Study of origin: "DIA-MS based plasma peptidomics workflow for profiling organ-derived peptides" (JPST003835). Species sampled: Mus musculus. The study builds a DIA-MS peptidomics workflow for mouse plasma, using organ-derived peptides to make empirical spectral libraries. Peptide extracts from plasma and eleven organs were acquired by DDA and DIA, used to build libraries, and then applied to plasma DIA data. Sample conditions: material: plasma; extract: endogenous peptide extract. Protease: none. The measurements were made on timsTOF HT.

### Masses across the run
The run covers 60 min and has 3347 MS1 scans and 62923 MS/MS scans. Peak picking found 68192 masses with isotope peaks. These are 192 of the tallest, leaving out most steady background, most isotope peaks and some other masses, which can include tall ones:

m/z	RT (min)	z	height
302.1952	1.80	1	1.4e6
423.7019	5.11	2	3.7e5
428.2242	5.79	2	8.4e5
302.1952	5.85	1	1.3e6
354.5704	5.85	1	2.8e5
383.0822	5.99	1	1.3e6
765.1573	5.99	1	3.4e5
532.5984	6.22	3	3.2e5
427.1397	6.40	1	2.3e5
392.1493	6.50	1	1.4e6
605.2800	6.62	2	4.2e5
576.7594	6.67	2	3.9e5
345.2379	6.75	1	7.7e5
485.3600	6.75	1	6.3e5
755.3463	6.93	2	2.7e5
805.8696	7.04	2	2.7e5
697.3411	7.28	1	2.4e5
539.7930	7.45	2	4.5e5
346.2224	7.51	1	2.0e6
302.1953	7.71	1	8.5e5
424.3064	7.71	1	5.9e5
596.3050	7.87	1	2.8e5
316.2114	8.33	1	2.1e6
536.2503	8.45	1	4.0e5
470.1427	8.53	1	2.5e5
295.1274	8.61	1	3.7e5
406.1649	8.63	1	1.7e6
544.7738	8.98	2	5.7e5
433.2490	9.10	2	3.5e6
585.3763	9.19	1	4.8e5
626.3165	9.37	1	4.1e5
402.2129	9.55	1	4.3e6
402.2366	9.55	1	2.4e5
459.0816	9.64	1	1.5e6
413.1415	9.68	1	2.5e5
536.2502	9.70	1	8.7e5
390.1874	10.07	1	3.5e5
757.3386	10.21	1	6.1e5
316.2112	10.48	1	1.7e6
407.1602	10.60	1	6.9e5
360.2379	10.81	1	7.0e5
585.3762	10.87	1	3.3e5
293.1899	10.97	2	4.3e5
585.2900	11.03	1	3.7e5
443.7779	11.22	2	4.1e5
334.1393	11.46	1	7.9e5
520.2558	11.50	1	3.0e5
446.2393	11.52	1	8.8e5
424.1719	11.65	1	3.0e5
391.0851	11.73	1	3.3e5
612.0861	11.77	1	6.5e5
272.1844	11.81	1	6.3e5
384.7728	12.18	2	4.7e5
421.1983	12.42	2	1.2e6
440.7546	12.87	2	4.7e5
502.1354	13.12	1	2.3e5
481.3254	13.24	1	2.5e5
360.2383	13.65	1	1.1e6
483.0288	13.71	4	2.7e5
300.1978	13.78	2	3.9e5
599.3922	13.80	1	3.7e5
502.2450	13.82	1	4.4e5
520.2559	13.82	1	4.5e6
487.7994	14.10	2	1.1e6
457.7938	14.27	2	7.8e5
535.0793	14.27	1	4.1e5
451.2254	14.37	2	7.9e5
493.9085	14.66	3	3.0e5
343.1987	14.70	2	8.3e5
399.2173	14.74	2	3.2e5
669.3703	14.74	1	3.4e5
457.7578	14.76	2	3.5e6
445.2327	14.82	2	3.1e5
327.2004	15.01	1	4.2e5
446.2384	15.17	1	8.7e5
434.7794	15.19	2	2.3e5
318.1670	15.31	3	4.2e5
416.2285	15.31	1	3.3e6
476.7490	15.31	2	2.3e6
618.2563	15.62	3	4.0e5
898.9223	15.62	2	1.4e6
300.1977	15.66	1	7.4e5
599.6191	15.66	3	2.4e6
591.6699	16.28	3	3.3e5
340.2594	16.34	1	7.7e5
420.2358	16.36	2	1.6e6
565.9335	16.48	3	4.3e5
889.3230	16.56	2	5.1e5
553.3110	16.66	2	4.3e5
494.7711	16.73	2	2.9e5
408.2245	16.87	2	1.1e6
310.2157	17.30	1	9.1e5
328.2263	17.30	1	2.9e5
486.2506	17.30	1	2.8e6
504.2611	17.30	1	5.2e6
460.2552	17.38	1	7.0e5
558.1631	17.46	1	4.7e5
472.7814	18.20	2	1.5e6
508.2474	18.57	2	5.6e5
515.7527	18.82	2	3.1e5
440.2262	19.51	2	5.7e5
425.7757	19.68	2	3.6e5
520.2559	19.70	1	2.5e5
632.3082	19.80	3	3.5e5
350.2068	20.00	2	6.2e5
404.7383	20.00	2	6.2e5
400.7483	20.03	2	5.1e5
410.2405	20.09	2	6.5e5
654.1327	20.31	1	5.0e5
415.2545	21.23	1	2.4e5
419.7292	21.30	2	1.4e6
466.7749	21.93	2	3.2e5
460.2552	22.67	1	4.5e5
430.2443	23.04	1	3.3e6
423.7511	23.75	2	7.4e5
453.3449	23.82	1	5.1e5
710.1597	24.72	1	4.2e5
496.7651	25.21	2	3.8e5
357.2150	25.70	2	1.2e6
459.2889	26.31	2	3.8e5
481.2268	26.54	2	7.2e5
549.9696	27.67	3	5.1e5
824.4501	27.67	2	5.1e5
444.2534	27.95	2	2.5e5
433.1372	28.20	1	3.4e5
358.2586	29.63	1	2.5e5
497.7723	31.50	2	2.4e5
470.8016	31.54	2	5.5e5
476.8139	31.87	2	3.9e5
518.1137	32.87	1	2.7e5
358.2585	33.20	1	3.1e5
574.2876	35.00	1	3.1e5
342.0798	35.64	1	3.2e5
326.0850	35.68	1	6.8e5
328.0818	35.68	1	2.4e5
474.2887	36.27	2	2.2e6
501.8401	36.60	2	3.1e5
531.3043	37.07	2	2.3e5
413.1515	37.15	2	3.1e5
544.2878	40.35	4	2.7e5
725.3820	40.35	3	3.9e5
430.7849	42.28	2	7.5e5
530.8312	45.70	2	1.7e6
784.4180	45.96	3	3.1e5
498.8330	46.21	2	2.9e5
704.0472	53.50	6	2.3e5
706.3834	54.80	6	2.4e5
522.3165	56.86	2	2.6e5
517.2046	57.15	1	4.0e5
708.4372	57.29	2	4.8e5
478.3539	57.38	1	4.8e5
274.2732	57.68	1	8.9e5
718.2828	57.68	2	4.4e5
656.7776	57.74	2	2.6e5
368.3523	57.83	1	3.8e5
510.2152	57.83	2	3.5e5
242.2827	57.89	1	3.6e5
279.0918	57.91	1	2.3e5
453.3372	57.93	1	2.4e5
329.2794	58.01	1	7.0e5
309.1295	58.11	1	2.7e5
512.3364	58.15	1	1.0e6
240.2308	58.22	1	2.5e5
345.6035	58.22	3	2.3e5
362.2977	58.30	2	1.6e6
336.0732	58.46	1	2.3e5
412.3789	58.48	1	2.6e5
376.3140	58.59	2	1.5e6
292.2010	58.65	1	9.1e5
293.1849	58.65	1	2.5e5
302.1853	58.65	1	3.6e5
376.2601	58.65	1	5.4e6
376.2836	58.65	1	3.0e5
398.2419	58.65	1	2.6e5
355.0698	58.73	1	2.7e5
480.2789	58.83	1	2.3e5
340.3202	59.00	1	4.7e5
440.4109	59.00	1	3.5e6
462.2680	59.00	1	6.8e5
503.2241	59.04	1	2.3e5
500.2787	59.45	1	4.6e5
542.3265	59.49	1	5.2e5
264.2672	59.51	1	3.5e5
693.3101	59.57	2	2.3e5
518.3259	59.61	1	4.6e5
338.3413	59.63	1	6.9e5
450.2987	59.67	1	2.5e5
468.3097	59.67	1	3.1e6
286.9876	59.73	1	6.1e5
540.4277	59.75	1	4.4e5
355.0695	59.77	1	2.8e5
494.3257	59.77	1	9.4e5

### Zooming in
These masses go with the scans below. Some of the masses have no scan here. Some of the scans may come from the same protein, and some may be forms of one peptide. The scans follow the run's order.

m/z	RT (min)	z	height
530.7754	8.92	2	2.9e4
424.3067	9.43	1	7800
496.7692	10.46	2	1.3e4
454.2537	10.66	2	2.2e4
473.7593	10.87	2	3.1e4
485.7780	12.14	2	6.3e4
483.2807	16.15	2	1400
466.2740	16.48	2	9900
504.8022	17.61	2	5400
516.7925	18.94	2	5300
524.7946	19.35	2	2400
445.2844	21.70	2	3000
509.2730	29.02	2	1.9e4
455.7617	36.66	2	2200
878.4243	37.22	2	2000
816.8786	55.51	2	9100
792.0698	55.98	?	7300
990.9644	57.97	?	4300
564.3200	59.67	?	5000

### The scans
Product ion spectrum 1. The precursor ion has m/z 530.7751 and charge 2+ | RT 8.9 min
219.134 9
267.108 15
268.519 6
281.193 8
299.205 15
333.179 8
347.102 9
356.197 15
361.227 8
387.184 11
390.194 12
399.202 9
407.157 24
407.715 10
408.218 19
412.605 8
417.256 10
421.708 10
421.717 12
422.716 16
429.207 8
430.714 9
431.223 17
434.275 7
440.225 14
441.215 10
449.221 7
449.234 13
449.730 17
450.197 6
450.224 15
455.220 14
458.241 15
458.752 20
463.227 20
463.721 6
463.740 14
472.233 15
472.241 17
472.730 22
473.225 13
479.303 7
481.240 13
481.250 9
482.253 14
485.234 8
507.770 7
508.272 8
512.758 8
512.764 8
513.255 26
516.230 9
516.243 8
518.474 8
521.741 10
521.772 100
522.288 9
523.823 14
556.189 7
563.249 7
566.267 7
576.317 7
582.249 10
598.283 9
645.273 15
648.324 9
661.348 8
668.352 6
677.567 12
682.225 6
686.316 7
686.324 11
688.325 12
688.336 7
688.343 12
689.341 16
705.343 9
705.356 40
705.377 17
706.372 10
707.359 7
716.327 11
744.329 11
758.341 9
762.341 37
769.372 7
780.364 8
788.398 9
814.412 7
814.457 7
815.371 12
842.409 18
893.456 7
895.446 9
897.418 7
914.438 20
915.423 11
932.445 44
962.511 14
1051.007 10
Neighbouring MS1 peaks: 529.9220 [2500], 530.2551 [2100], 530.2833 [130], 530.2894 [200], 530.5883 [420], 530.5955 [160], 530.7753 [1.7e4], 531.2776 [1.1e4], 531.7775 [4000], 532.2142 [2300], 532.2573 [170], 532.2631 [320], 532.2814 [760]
Peak labels:
mz,ion
219.134,y(2)
356.197,y(3)
485.234,y(4)
762.341,y(6)
932.445,y(8)
299.205,b(3)
576.317,b(5)
705.356,b(6)
842.409,b(7)
421.708,b(7)++
472.233,b(8)++
582.249,y(5)-NH3
744.329,y(6)-H2O
429.207,y(7)-H2O++
914.438,y(8)-H2O
915.423,y(8)-NH3
281.193,b(3)-H2O
688.325,b(6)-NH3
463.227,b(8)-H2O++
463.721,b(8)-NH3++
521.772,precursor-H2O++
407.157,int. YNE
Ranking:
1. KGLYNEHTV (0.99)
From: RNA demethylase ALKBH5 (Alkbh5, Q3TSG4)

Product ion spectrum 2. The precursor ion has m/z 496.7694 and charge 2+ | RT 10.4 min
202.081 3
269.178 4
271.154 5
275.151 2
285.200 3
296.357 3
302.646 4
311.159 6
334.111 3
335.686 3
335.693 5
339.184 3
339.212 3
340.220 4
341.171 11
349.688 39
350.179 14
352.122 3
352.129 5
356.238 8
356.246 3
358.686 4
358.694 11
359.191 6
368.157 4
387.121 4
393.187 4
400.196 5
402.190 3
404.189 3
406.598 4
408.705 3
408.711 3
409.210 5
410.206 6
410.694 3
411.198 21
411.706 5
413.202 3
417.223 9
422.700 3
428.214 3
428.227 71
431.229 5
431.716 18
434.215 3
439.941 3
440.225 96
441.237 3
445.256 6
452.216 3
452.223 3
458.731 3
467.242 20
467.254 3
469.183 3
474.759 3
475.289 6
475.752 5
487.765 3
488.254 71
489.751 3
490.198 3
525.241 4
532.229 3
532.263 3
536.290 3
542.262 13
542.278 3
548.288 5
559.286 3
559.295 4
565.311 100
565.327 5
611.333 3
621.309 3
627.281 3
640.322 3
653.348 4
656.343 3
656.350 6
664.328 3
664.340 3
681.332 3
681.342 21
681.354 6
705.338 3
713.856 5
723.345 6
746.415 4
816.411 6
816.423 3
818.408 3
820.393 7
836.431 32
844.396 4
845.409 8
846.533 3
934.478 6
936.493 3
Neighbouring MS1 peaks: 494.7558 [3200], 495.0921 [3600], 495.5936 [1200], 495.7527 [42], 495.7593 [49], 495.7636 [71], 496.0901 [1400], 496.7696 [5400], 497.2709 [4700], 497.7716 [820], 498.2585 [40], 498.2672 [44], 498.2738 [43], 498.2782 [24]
Peak labels:
mz,ion
565.311,y(4)
836.431,y(7)
428.227,b(4)
542.262,b(5)
349.688,b(6)++
548.288,y(4)-NH3
818.408,y(7)-H2O
410.206,y(7)-NH3++
411.198,b(4)-NH3
525.241,b(5)-NH3
681.342,b(6)-NH3
341.171,b(6)-NH3++
285.200,a(3)
487.765,precursor-H2O++
488.254,precursor-NH3++
271.154,int. NR
434.215,int. NRY
Ranking:
1. RGVDNRYL (0.95)
From: DNA replication ATP-dependent helicase/nuclease DNA2 (Dna2, Q6ZQJ5)

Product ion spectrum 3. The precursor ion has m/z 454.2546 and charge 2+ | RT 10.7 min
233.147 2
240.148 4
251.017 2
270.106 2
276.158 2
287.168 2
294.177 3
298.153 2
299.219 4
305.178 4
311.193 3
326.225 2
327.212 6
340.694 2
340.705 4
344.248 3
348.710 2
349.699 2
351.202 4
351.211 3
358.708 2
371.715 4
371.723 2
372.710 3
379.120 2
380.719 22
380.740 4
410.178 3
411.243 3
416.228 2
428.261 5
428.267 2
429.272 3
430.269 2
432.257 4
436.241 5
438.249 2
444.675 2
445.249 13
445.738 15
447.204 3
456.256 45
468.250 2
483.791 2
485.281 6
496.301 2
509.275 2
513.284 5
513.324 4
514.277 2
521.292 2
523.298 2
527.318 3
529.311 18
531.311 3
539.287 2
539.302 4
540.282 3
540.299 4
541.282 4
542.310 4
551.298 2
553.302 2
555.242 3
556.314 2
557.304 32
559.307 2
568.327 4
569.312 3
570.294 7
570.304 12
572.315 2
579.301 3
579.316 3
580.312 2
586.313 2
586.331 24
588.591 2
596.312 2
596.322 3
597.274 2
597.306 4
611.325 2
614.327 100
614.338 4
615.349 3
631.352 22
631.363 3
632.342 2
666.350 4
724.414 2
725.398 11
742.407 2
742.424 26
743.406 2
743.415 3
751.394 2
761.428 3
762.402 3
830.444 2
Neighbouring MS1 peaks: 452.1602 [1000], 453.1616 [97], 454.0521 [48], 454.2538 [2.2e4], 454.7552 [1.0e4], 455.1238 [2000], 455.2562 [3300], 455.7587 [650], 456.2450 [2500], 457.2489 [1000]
Peak labels:
mz,ion
294.177,y(2)
351.202,y(3)
751.394,y(7)
428.261,b(4)
557.304,b(5)
614.327,b(6)
742.424,b(7)
371.715,b(7)++
411.243,b(4)-NH3
539.287,b(5)-H2O
540.282,b(5)-NH3
596.312,b(6)-H2O
597.306,b(6)-NH3
724.414,b(7)-H2O
725.398,b(7)-NH3
529.311,a(5)
586.331,a(6)
445.249,precursor-H2O++
445.738,precursor-NH3++
Ranking:
1. RLSAEGKF (0.85)
From: [F-actin]-monooxygenase MICAL3 (Mical3, Q8CJ19)

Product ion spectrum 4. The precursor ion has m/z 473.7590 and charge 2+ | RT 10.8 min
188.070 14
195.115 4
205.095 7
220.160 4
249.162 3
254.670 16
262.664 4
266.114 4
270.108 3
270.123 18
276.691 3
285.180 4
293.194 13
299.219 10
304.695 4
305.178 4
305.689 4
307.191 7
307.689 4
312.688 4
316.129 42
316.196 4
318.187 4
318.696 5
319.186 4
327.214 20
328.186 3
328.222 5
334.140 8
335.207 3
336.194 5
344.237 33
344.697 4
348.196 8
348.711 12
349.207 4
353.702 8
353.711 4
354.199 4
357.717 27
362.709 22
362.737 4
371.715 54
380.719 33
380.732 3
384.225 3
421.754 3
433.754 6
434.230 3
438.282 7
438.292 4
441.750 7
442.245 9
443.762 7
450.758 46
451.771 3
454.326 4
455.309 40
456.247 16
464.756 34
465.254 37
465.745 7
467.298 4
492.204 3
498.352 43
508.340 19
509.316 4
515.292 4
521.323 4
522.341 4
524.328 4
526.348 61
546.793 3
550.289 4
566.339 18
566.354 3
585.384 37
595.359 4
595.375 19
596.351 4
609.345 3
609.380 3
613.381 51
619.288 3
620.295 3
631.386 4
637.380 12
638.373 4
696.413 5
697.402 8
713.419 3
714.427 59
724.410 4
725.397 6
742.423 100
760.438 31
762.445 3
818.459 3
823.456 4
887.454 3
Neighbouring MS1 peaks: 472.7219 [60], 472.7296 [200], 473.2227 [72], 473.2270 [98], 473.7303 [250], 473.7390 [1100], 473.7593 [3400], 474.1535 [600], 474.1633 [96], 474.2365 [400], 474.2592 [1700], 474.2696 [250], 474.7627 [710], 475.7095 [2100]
Peak labels:
mz,ion
205.095,y(1)
334.140,y(2)
492.204,y(4)
620.295,y(5)
327.214,b(3)
455.309,b(4)
526.348,b(5)
613.381,b(6)
307.191,b(6)++
742.423,b(7)
371.715,b(7)++
316.129,y(2)-H2O
438.282,b(4)-NH3
508.340,b(5)-H2O
509.316,b(5)-NH3
254.670,b(5)-H2O++
595.375,b(6)-H2O
596.351,b(6)-NH3
724.410,b(7)-H2O
725.397,b(7)-NH3
362.709,b(7)-H2O++
299.219,a(3)
498.352,a(5)
585.384,a(6)
714.427,a(7)
464.756,precursor-H2O++
465.254,precursor-NH3++
Ranking:
1. RGLKASEW (0.98)
From: Alanine--tRNA ligase, cytoplasmic (Aars1, Q8BGQ7)

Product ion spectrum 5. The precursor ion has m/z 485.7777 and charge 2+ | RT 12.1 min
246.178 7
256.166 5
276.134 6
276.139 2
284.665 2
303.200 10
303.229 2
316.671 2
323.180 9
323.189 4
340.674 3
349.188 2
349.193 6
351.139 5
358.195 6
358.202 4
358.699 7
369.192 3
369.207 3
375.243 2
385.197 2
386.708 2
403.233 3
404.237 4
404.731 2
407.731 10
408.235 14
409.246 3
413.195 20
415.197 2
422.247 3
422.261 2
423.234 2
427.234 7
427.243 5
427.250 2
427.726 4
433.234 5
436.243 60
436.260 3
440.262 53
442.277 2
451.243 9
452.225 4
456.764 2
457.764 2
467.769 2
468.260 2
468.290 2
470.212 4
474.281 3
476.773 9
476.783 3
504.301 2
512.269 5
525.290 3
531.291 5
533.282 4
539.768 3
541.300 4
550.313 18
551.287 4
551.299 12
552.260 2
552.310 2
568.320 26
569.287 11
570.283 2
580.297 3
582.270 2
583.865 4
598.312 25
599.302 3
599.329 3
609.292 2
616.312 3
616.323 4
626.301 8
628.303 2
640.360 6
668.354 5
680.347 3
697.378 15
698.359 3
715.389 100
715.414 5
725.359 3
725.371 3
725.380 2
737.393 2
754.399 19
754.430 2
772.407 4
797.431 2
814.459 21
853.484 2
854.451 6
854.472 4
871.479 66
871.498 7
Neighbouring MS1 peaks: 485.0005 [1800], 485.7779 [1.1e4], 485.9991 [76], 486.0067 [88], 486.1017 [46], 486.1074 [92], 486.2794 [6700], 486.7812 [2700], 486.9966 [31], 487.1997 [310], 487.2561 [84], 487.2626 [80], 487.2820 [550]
Peak labels:
mz,ion
246.178,y(2)
303.200,y(3)
440.262,y(4)
568.320,y(5)
284.665,y(5)++
715.389,y(6)
358.195,y(6)++
814.459,y(7)
407.731,y(7)++
871.479,y(8)
436.243,y(8)++
256.166,b(3)
403.233,b(4)
531.291,b(5)
668.354,b(6)
725.371,b(7)
427.234,b(8)++
423.234,y(4)-NH3
551.299,y(5)-NH3
698.359,y(6)-NH3
797.431,y(7)-NH3
854.451,y(8)-NH3
427.726,y(8)-NH3++
640.360,a(6)
697.378,a(7)
476.773,precursor-H2O++
276.134,int. FQ
323.180,int. HGK
413.195,int. FQH
451.243,int. QHGK
470.212,int. FQHG
Ranking:
1. VGVFQHGKV (0.99)
From: Heat shock cognate 71 kDa protein (Hspa8, P63017) (or a close relative)

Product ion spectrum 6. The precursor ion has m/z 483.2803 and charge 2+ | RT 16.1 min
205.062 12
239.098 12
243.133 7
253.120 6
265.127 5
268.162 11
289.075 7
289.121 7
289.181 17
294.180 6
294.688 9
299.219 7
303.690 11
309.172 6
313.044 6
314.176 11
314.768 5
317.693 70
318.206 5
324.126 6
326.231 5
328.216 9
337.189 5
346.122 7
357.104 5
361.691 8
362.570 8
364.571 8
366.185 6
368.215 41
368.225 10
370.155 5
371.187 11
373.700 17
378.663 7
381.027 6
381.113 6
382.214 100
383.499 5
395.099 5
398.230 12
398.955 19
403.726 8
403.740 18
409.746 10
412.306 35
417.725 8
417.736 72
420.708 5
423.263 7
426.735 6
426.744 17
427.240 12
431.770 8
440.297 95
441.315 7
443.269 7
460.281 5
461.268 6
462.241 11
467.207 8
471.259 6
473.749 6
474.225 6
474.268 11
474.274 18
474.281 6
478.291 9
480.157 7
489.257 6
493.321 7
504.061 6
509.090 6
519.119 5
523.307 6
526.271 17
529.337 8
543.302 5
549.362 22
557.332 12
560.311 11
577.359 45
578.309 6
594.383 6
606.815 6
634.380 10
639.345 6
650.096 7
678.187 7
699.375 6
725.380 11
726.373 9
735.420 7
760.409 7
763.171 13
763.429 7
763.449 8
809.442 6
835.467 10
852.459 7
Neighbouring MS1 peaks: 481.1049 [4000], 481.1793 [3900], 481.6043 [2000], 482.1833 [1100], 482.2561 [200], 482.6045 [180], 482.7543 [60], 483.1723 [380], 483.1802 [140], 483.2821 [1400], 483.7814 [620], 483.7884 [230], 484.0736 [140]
Peak labels:
mz,ion
526.271,y(5)
639.345,y(6)
809.442,y(8)
440.297,b(4)
577.359,b(5)
289.181,b(5)++
634.380,b(6)
317.693,b(6)++
763.429,b(7)
382.214,b(7)++
417.736,b(8)++
314.176,y(3)-H2O
371.187,y(4)-H2O
373.700,b(7)-NH3++
299.219,a(3)
412.306,a(4)
549.362,a(5)
474.274,precursor-H2O++
Ranking:
1. RGLLHGEAL (0.99)
From: Caskin-2 (Caskin2, Q8VHK1)

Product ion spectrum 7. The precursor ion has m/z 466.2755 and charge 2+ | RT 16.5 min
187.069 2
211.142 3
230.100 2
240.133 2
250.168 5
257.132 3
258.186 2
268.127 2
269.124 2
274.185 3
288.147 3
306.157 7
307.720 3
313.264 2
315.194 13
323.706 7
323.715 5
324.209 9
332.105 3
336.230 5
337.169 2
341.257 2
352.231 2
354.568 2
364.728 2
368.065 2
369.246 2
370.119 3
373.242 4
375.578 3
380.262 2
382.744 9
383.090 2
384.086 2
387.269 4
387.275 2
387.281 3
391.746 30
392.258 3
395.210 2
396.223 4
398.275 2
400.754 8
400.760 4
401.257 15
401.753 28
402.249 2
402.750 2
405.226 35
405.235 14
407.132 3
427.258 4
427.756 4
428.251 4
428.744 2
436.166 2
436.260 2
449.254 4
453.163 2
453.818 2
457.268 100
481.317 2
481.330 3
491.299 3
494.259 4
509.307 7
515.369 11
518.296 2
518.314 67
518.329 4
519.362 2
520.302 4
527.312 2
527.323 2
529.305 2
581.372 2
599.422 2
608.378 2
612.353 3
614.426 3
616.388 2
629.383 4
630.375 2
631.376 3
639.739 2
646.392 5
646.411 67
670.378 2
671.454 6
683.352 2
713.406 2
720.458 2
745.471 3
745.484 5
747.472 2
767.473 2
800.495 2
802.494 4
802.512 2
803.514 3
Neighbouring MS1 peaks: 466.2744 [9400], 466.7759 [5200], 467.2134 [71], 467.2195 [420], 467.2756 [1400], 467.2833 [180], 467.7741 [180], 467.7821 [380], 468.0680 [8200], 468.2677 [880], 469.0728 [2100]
Peak labels:
mz,ion
306.157,y(2)
405.226,y(3)
518.314,y(4)
646.411,y(5)
323.706,y(5)++
745.471,y(6)
373.242,y(6)++
802.494,y(7)
401.753,y(7)++
187.069,b(2)
527.323,b(5)
391.746,b(7)++
288.147,y(2)-H2O
629.383,y(5)-NH3
315.194,y(5)-NH3++
364.728,y(6)-NH3++
268.127,b(3)-H2O
396.223,b(4)-H2O
509.307,b(5)-H2O
608.378,b(6)-H2O
382.744,b(7)-H2O++
457.268,precursor-H2O++
398.275,int. GVKL
Ranking:
1. EGVKLVRM (0.99)
From: Catenin alpha-1 (Ctnna1, P26231) (or a close relative)

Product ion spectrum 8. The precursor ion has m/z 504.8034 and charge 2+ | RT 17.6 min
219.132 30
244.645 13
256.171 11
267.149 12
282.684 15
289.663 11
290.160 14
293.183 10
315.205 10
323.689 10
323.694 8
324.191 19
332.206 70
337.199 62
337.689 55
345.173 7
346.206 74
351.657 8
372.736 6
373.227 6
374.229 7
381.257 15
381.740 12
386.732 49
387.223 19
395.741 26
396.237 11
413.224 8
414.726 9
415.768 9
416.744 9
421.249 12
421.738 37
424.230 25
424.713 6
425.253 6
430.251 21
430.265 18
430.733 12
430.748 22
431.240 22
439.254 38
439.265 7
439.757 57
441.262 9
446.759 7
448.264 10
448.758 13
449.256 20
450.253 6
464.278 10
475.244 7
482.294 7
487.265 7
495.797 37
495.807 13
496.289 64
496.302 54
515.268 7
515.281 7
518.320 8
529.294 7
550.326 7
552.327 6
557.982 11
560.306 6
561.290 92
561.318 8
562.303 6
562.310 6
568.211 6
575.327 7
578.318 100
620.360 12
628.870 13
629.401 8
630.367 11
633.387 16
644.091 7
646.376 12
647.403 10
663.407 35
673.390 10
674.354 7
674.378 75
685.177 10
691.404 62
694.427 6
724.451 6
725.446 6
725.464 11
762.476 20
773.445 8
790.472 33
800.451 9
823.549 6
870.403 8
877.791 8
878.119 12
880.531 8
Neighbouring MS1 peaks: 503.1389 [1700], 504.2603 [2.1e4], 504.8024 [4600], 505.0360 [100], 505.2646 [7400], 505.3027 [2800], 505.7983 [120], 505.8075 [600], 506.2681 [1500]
Peak labels:
mz,ion
219.132,y(2)
724.451,y(6)
880.531,y(8)
441.262,b(4)
578.318,b(5)
289.663,b(5)++
691.404,b(6)
346.206,b(6)++
790.472,b(7)
395.741,b(7)++
439.254,b(8)++
267.149,b(3)-H2O
424.230,b(4)-NH3
560.306,b(5)-H2O
561.290,b(5)-NH3
673.390,b(6)-H2O
674.378,b(6)-NH3
337.199,b(6)-H2O++
337.689,b(6)-NH3++
773.445,b(7)-NH3
386.732,b(7)-H2O++
387.223,b(7)-NH3++
430.251,b(8)-H2O++
430.748,b(8)-NH3++
550.326,a(5)
663.407,a(6)
762.476,a(7)
495.797,precursor-H2O++
496.289,precursor-NH3++
Ranking:
1. QGVRHLVSL (0.99)
From: Dual specificity protein phosphatase 23 (Dusp23, Q6NT99)

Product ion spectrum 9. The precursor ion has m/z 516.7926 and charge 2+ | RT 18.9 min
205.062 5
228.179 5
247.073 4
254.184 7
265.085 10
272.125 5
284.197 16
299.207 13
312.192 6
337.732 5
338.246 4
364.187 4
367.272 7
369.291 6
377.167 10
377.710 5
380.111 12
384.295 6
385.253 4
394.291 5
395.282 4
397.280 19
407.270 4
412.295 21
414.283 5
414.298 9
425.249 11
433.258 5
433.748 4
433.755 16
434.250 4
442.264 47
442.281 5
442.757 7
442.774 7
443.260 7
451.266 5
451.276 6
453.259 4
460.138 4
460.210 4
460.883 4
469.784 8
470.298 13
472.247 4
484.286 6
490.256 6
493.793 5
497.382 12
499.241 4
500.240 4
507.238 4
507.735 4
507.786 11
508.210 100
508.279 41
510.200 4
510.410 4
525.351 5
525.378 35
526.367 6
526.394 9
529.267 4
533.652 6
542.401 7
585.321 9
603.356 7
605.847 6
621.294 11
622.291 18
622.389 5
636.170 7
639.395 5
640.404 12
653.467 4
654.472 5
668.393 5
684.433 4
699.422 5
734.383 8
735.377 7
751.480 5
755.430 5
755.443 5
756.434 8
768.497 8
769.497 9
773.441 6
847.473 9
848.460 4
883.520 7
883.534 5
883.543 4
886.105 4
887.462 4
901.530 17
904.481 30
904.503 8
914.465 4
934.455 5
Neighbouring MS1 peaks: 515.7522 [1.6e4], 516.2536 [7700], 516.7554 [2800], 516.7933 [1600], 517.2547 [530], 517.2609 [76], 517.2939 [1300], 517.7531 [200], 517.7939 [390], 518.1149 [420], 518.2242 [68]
Peak labels:
mz,ion
265.085,y(2)
380.111,y(3)
508.210,y(4)
621.294,y(5)
734.383,y(6)
847.473,y(7)
904.481,y(8)
299.207,b(3)
412.295,b(4)
525.378,b(5)
653.467,b(6)
768.497,b(7)
883.520,b(8)
442.264,b(8)++
247.073,y(2)-H2O
887.462,y(8)-NH3
254.184,b(5)-H2O++
751.480,b(7)-NH3
433.258,b(8)-H2O++
433.755,b(8)-NH3++
384.295,a(4)
497.382,a(5)
507.786,precursor-H2O++
508.279,precursor-NH3++
284.197,int. GLL
397.280,int. GLLI
470.298,int. LIKD
Ranking:
1. KGLLIKDDM (0.99)
From: Spermatid perinuclear RNA-binding protein (Strbp, Q91WM1)

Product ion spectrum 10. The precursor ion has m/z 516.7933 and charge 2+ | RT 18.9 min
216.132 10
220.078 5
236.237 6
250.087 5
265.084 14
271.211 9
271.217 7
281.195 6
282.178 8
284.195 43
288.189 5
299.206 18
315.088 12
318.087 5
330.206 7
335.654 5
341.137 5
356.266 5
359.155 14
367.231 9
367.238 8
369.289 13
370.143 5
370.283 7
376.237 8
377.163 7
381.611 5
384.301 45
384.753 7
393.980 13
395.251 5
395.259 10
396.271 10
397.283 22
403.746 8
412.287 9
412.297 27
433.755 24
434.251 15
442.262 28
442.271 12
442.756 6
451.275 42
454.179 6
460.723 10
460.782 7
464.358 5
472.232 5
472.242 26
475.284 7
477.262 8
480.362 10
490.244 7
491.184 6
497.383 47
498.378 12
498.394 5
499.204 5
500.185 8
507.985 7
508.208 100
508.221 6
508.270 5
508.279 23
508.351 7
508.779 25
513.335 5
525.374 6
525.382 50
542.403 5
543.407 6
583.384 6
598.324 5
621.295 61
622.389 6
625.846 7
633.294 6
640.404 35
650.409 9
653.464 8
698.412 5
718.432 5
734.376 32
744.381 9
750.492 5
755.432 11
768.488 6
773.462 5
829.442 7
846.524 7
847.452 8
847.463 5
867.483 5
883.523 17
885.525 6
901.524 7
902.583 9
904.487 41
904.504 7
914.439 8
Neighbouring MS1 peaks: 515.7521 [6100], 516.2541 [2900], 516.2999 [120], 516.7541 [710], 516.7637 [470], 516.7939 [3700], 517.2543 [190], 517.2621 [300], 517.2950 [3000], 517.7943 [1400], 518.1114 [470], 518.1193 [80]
The same precursor as scan 9 and at about the same time. Shared peaks include scan 9's b(8), b(8)++, y(2), y(4), y(5), y(6), y(7) and y(8).
Peak labels:
mz,ion
265.084,y(2)
508.208,y(4)
621.295,y(5)
734.376,y(6)
847.463,y(7)
904.487,y(8)
299.206,b(3)
412.297,b(4)
525.374,b(5)
653.464,b(6)
768.488,b(7)
384.753,b(7)++
883.523,b(8)
442.262,b(8)++
491.184,y(4)-NH3
829.442,y(7)-H2O
281.195,b(3)-H2O
282.178,b(3)-NH3
395.259,b(4)-NH3
508.351,b(5)-NH3
750.492,b(7)-H2O
376.237,b(7)-NH3++
433.755,b(8)-NH3++
271.211,a(3)
497.383,a(5)
508.279,precursor-NH3++
284.195,int. GLL
359.155,int. KDD
397.283,int. GLLI
472.242,int. IKDD
508.779,precursor-NH3++ M+1
Ranking:
1. KGLLIKDDM (0.99)
From: Spermatid perinuclear RNA-binding protein (Strbp, Q91WM1)

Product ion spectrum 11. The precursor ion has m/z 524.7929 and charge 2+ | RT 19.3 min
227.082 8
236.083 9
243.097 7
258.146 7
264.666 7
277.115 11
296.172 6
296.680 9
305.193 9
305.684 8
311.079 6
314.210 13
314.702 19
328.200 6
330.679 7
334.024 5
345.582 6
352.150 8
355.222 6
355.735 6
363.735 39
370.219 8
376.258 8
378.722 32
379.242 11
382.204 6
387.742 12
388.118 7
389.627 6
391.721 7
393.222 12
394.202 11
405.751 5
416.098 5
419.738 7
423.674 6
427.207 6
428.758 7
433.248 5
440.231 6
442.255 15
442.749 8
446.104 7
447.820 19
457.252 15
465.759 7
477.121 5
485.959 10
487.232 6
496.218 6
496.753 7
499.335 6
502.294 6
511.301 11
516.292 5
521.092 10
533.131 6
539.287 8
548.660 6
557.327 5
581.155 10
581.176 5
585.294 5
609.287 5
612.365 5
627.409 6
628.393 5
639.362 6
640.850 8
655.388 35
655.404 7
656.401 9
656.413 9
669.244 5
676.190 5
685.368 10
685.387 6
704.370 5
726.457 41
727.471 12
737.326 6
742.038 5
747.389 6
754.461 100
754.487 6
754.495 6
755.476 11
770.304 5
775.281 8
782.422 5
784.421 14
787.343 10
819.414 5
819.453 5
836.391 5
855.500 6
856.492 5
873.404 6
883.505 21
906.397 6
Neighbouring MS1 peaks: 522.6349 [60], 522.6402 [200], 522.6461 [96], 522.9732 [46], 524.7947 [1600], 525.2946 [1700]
Peak labels:
mz,ion
394.202,y(3)
457.252,b(4)
655.388,b(6)
328.200,b(6)++
754.461,b(7)
883.505,b(8)
442.255,b(8)++
277.115,y(2)-H2O
440.231,b(4)-NH3
539.287,b(5)-NH3
433.248,b(8)-H2O++
516.292,precursor-NH3++
Ranking:
1. RGKDVVVEF (0.65)
From: Ras association (RalGDS/AF-6) and pleckstrin homology domains 1 (Raph1, F2Z3U3), if the peptide is right

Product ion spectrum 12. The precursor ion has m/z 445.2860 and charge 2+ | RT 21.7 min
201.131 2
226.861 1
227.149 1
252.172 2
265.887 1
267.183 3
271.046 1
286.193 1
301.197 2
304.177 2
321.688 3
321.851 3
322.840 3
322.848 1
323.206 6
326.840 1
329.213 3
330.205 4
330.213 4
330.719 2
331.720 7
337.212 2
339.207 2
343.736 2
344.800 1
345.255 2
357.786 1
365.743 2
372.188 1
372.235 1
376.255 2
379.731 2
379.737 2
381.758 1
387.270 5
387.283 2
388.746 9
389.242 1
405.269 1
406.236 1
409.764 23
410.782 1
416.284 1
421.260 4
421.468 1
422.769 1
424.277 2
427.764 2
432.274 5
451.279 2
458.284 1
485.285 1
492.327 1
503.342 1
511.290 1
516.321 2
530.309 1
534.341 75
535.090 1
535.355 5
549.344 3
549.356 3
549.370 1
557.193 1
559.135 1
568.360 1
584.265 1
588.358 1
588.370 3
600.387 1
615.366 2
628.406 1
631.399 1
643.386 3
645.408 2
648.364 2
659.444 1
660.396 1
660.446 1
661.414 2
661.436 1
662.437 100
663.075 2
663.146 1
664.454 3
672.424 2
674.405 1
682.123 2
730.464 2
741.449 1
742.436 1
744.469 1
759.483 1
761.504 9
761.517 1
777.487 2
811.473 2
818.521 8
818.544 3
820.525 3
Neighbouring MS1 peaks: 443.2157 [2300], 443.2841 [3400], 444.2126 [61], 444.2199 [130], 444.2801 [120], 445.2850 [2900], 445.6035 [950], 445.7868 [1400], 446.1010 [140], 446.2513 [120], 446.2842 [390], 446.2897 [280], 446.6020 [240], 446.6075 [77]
Peak labels:
mz,ion
387.270,y(3)
534.341,y(4)
662.437,y(5)
331.720,y(5)++
761.504,y(6)
818.521,y(7)
409.764,y(7)++
330.205,b(6)++
379.737,b(7)++
645.408,y(5)-NH3
323.206,y(5)-NH3++
744.469,y(6)-NH3
339.207,b(4)-NH3
485.285,b(5)-H2O
321.688,b(6)-NH3++
741.449,b(7)-NH3
304.177,int. FR
432.274,int. KFR
Ranking:
1. AGVKFRVL (0.99)
From: Phosphatidylinositol N-acetylglucosaminyltransferase subunit Q (Pigq, Q9QYT7)

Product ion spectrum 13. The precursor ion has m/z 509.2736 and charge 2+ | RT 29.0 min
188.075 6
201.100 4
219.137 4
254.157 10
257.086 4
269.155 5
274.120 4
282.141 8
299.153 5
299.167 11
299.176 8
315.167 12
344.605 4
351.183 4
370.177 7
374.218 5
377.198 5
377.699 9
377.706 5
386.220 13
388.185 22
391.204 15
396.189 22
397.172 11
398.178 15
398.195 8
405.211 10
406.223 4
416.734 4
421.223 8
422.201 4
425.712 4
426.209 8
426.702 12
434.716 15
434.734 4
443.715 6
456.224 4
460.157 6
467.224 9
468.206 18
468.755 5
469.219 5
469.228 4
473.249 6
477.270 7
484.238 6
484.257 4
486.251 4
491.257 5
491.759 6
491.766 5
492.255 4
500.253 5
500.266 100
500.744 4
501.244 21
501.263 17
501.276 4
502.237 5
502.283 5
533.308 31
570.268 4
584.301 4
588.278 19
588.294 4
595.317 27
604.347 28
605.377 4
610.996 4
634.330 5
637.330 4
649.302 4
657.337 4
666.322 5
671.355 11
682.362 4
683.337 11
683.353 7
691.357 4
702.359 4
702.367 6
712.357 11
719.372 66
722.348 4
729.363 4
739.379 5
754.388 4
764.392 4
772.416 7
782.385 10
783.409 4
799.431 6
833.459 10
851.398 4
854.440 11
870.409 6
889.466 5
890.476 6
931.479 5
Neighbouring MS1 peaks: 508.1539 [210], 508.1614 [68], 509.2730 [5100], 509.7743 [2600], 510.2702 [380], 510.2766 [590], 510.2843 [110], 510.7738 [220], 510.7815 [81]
Peak labels:
mz,ion
219.137,y(2)
405.211,y(3)
533.308,y(4)
604.347,y(5)
719.372,y(6)
416.734,y(7)++
889.466,y(8)
299.167,b(3)
702.359,y(6)-NH3
351.183,y(6)-H2O++
282.141,b(3)-NH3
396.189,b(4)-H2O
397.172,b(4)-NH3
467.224,b(5)-H2O
468.206,b(5)-NH3
595.317,b(6)-H2O
782.385,b(7)-NH3
391.204,b(7)-H2O++
434.716,b(8)-H2O++
500.266,precursor-H2O++
274.120,int. WS
315.167,int. DAK
386.220,int. AKW
473.249,int. AKWS
501.244,int. DAKW
Ranking:
1. QGIDAKWSL (0.99)
From: Enhancer of mRNA-decapping protein 3 (Edc3, Q8K2D3)

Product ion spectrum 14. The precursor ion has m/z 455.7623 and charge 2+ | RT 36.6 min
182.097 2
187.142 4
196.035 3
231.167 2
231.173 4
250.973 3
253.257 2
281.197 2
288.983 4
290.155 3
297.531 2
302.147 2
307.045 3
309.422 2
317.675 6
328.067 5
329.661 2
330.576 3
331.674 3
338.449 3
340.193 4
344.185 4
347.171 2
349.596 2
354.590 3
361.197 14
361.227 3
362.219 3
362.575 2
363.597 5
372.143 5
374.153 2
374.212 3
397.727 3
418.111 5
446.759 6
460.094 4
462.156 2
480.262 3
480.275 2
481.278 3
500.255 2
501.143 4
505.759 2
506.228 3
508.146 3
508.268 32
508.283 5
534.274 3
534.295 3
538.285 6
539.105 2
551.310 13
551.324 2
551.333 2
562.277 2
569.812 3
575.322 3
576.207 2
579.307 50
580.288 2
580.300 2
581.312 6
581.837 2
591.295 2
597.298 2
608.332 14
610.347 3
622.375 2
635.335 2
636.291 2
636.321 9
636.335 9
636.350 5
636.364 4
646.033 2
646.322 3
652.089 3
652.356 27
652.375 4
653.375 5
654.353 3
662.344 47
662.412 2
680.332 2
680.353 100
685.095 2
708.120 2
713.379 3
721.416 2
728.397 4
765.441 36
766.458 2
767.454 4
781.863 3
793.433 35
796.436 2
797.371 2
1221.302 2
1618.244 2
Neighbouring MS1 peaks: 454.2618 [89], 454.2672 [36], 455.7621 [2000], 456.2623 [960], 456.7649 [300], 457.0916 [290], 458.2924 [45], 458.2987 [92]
Peak labels:
mz,ion
231.173,y(2)
361.197,b(3)
508.268,b(4)
579.307,b(5)
290.155,b(5)++
680.353,b(6)
793.433,b(7)
562.277,b(5)-NH3
662.344,b(6)-H2O
331.674,b(6)-H2O++
480.275,a(4)
551.310,a(5)
652.356,a(6)
765.441,a(7)
446.759,precursor-H2O++
Ranking:
1. RGFFATLV (0.85)
From: Alanine--tRNA ligase, cytoplasmic (Aars1, Q8BGQ7)

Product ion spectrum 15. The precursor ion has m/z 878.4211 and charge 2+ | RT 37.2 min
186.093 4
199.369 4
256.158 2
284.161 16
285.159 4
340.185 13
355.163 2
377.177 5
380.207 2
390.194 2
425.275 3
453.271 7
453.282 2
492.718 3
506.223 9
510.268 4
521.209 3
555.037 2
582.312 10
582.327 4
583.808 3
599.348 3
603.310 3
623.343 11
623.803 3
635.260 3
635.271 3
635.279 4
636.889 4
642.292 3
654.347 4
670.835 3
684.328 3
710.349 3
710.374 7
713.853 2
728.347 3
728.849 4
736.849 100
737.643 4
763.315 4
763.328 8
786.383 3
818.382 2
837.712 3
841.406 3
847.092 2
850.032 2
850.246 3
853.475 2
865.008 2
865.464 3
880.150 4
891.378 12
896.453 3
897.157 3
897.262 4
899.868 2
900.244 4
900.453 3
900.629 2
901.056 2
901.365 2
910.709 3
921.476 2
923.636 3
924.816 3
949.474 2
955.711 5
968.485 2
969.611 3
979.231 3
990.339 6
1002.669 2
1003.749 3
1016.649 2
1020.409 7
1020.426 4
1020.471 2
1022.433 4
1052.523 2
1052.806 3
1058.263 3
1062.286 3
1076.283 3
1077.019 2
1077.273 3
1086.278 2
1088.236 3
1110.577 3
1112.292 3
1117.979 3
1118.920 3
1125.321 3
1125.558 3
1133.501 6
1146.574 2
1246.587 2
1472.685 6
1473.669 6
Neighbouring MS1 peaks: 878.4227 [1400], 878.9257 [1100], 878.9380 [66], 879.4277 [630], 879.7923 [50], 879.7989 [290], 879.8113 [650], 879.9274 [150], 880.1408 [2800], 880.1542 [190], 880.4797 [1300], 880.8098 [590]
Peak labels:
mz,ion
377.177,y(3)
506.223,y(4)
635.260,y(5)
763.328,y(6)
891.378,y(7)
1020.426,y(8)
1133.501,y(9)
1246.587,y(10)
623.803,y(10)++
1472.685,y(12)
736.849,y(12)++
786.383,y(13)++
284.161,b(3)
623.343,b(6)
865.464,b(8)
728.347,y(12)-NH3++
340.185,int. PEL
453.271,int. PELL
582.312,int. PELLE
710.374,int. PELLEQ
728.849,y(12)-NH3++ M+1
Ranking:
1. [Acetyl]-AAVPELLEQQEEDRS (0.99)
From: Sorting nexin-5 (Snx5, Q9D8U8)

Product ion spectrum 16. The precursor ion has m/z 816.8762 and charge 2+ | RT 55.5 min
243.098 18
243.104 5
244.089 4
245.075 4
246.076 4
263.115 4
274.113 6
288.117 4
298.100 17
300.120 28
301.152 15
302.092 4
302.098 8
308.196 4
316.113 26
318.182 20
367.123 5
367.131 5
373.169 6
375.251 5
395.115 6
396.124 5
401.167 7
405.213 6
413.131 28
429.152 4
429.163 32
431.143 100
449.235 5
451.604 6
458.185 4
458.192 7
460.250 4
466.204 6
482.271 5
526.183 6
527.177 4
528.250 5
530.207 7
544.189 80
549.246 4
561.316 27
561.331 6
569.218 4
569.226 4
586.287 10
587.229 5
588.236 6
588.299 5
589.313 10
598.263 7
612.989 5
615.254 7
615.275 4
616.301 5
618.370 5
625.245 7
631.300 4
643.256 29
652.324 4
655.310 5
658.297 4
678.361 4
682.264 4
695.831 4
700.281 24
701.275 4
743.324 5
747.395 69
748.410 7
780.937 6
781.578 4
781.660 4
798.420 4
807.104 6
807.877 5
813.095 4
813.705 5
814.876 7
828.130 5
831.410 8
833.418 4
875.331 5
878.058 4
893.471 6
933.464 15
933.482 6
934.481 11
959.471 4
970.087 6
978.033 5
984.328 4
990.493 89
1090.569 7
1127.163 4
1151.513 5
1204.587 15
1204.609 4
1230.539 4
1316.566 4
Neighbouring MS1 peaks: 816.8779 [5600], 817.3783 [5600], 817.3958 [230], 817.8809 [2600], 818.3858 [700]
Peak labels:
mz,ion
318.182,y(2)
405.213,y(3)
561.316,y(4)
747.395,y(5)
933.464,y(6)
990.493,y(7)
1204.587,y(9)
695.831,y(11)++
243.098,b(2)
300.120,b(3)
429.163,b(4)
544.189,b(5)
643.256,b(6)
700.281,b(7)
658.297,b(11)++
526.183,b(5)-H2O
625.245,b(6)-H2O
682.264,b(7)-H2O
401.167,a(4)
807.877,precursor-H2O++
245.075,int. ED
302.098,int. GED
316.113,int. EGE
373.169,int. WW
431.143,int. EGED
586.287,int. GWWR
616.301,int. WWRS
Ranking:
1. [Acetyl]-AEGEDVGWWRSWL (0.99)
From: BSD domain-containing protein 1 (Bsdc1, Q80Y55)

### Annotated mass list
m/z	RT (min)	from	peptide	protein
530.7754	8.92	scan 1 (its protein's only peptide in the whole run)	KGLYNEHTV	Alkbh5 (rests on one peptide)
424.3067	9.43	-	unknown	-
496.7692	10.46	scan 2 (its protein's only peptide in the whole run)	RGVDNRYL	Dna2 (rests on one peptide)
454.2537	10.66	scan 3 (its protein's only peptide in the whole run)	RLSAEGKF	Mical3 (rests on one peptide)
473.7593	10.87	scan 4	RGLKASEW	Aars1
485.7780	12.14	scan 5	VGVFQHGKV	Hspa8 (or a close relative)
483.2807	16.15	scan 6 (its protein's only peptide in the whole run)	RGLLHGEAL	Caskin2 (rests on one peptide)
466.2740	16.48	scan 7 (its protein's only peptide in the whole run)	EGVKLVRM	Ctnna1 (or a close relative) (rests on one peptide)
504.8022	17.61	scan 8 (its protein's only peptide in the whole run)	QGVRHLVSL	Dusp23 (rests on one peptide)
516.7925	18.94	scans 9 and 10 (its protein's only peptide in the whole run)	KGLLIKDDM	Strbp (rests on one peptide)
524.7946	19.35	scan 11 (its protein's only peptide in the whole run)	RGKDVVVEF (uncertain)	Raph1, if the peptide is right (rests on one peptide)
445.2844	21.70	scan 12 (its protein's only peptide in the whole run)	AGVKFRVL	Pigq (rests on one peptide)
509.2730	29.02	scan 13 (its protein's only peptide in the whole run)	QGIDAKWSL	Edc3 (rests on one peptide)
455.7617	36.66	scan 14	RGFFATLV	Aars1
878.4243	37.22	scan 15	[Acetyl]-AAVPELLEQQEEDRS	Snx5
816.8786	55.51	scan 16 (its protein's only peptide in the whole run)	[Acetyl]-AEGEDVGWWRSWL	Bsdc1 (rests on one peptide)
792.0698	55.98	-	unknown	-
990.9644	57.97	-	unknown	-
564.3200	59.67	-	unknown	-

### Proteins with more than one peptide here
- Scans 4 and 14: 2 peptides of Alanine--tRNA ligase, cytoplasmic (Aars1, Q8BGQ7). These scans cover residues 343-350 and 912-919 of its 968 residues.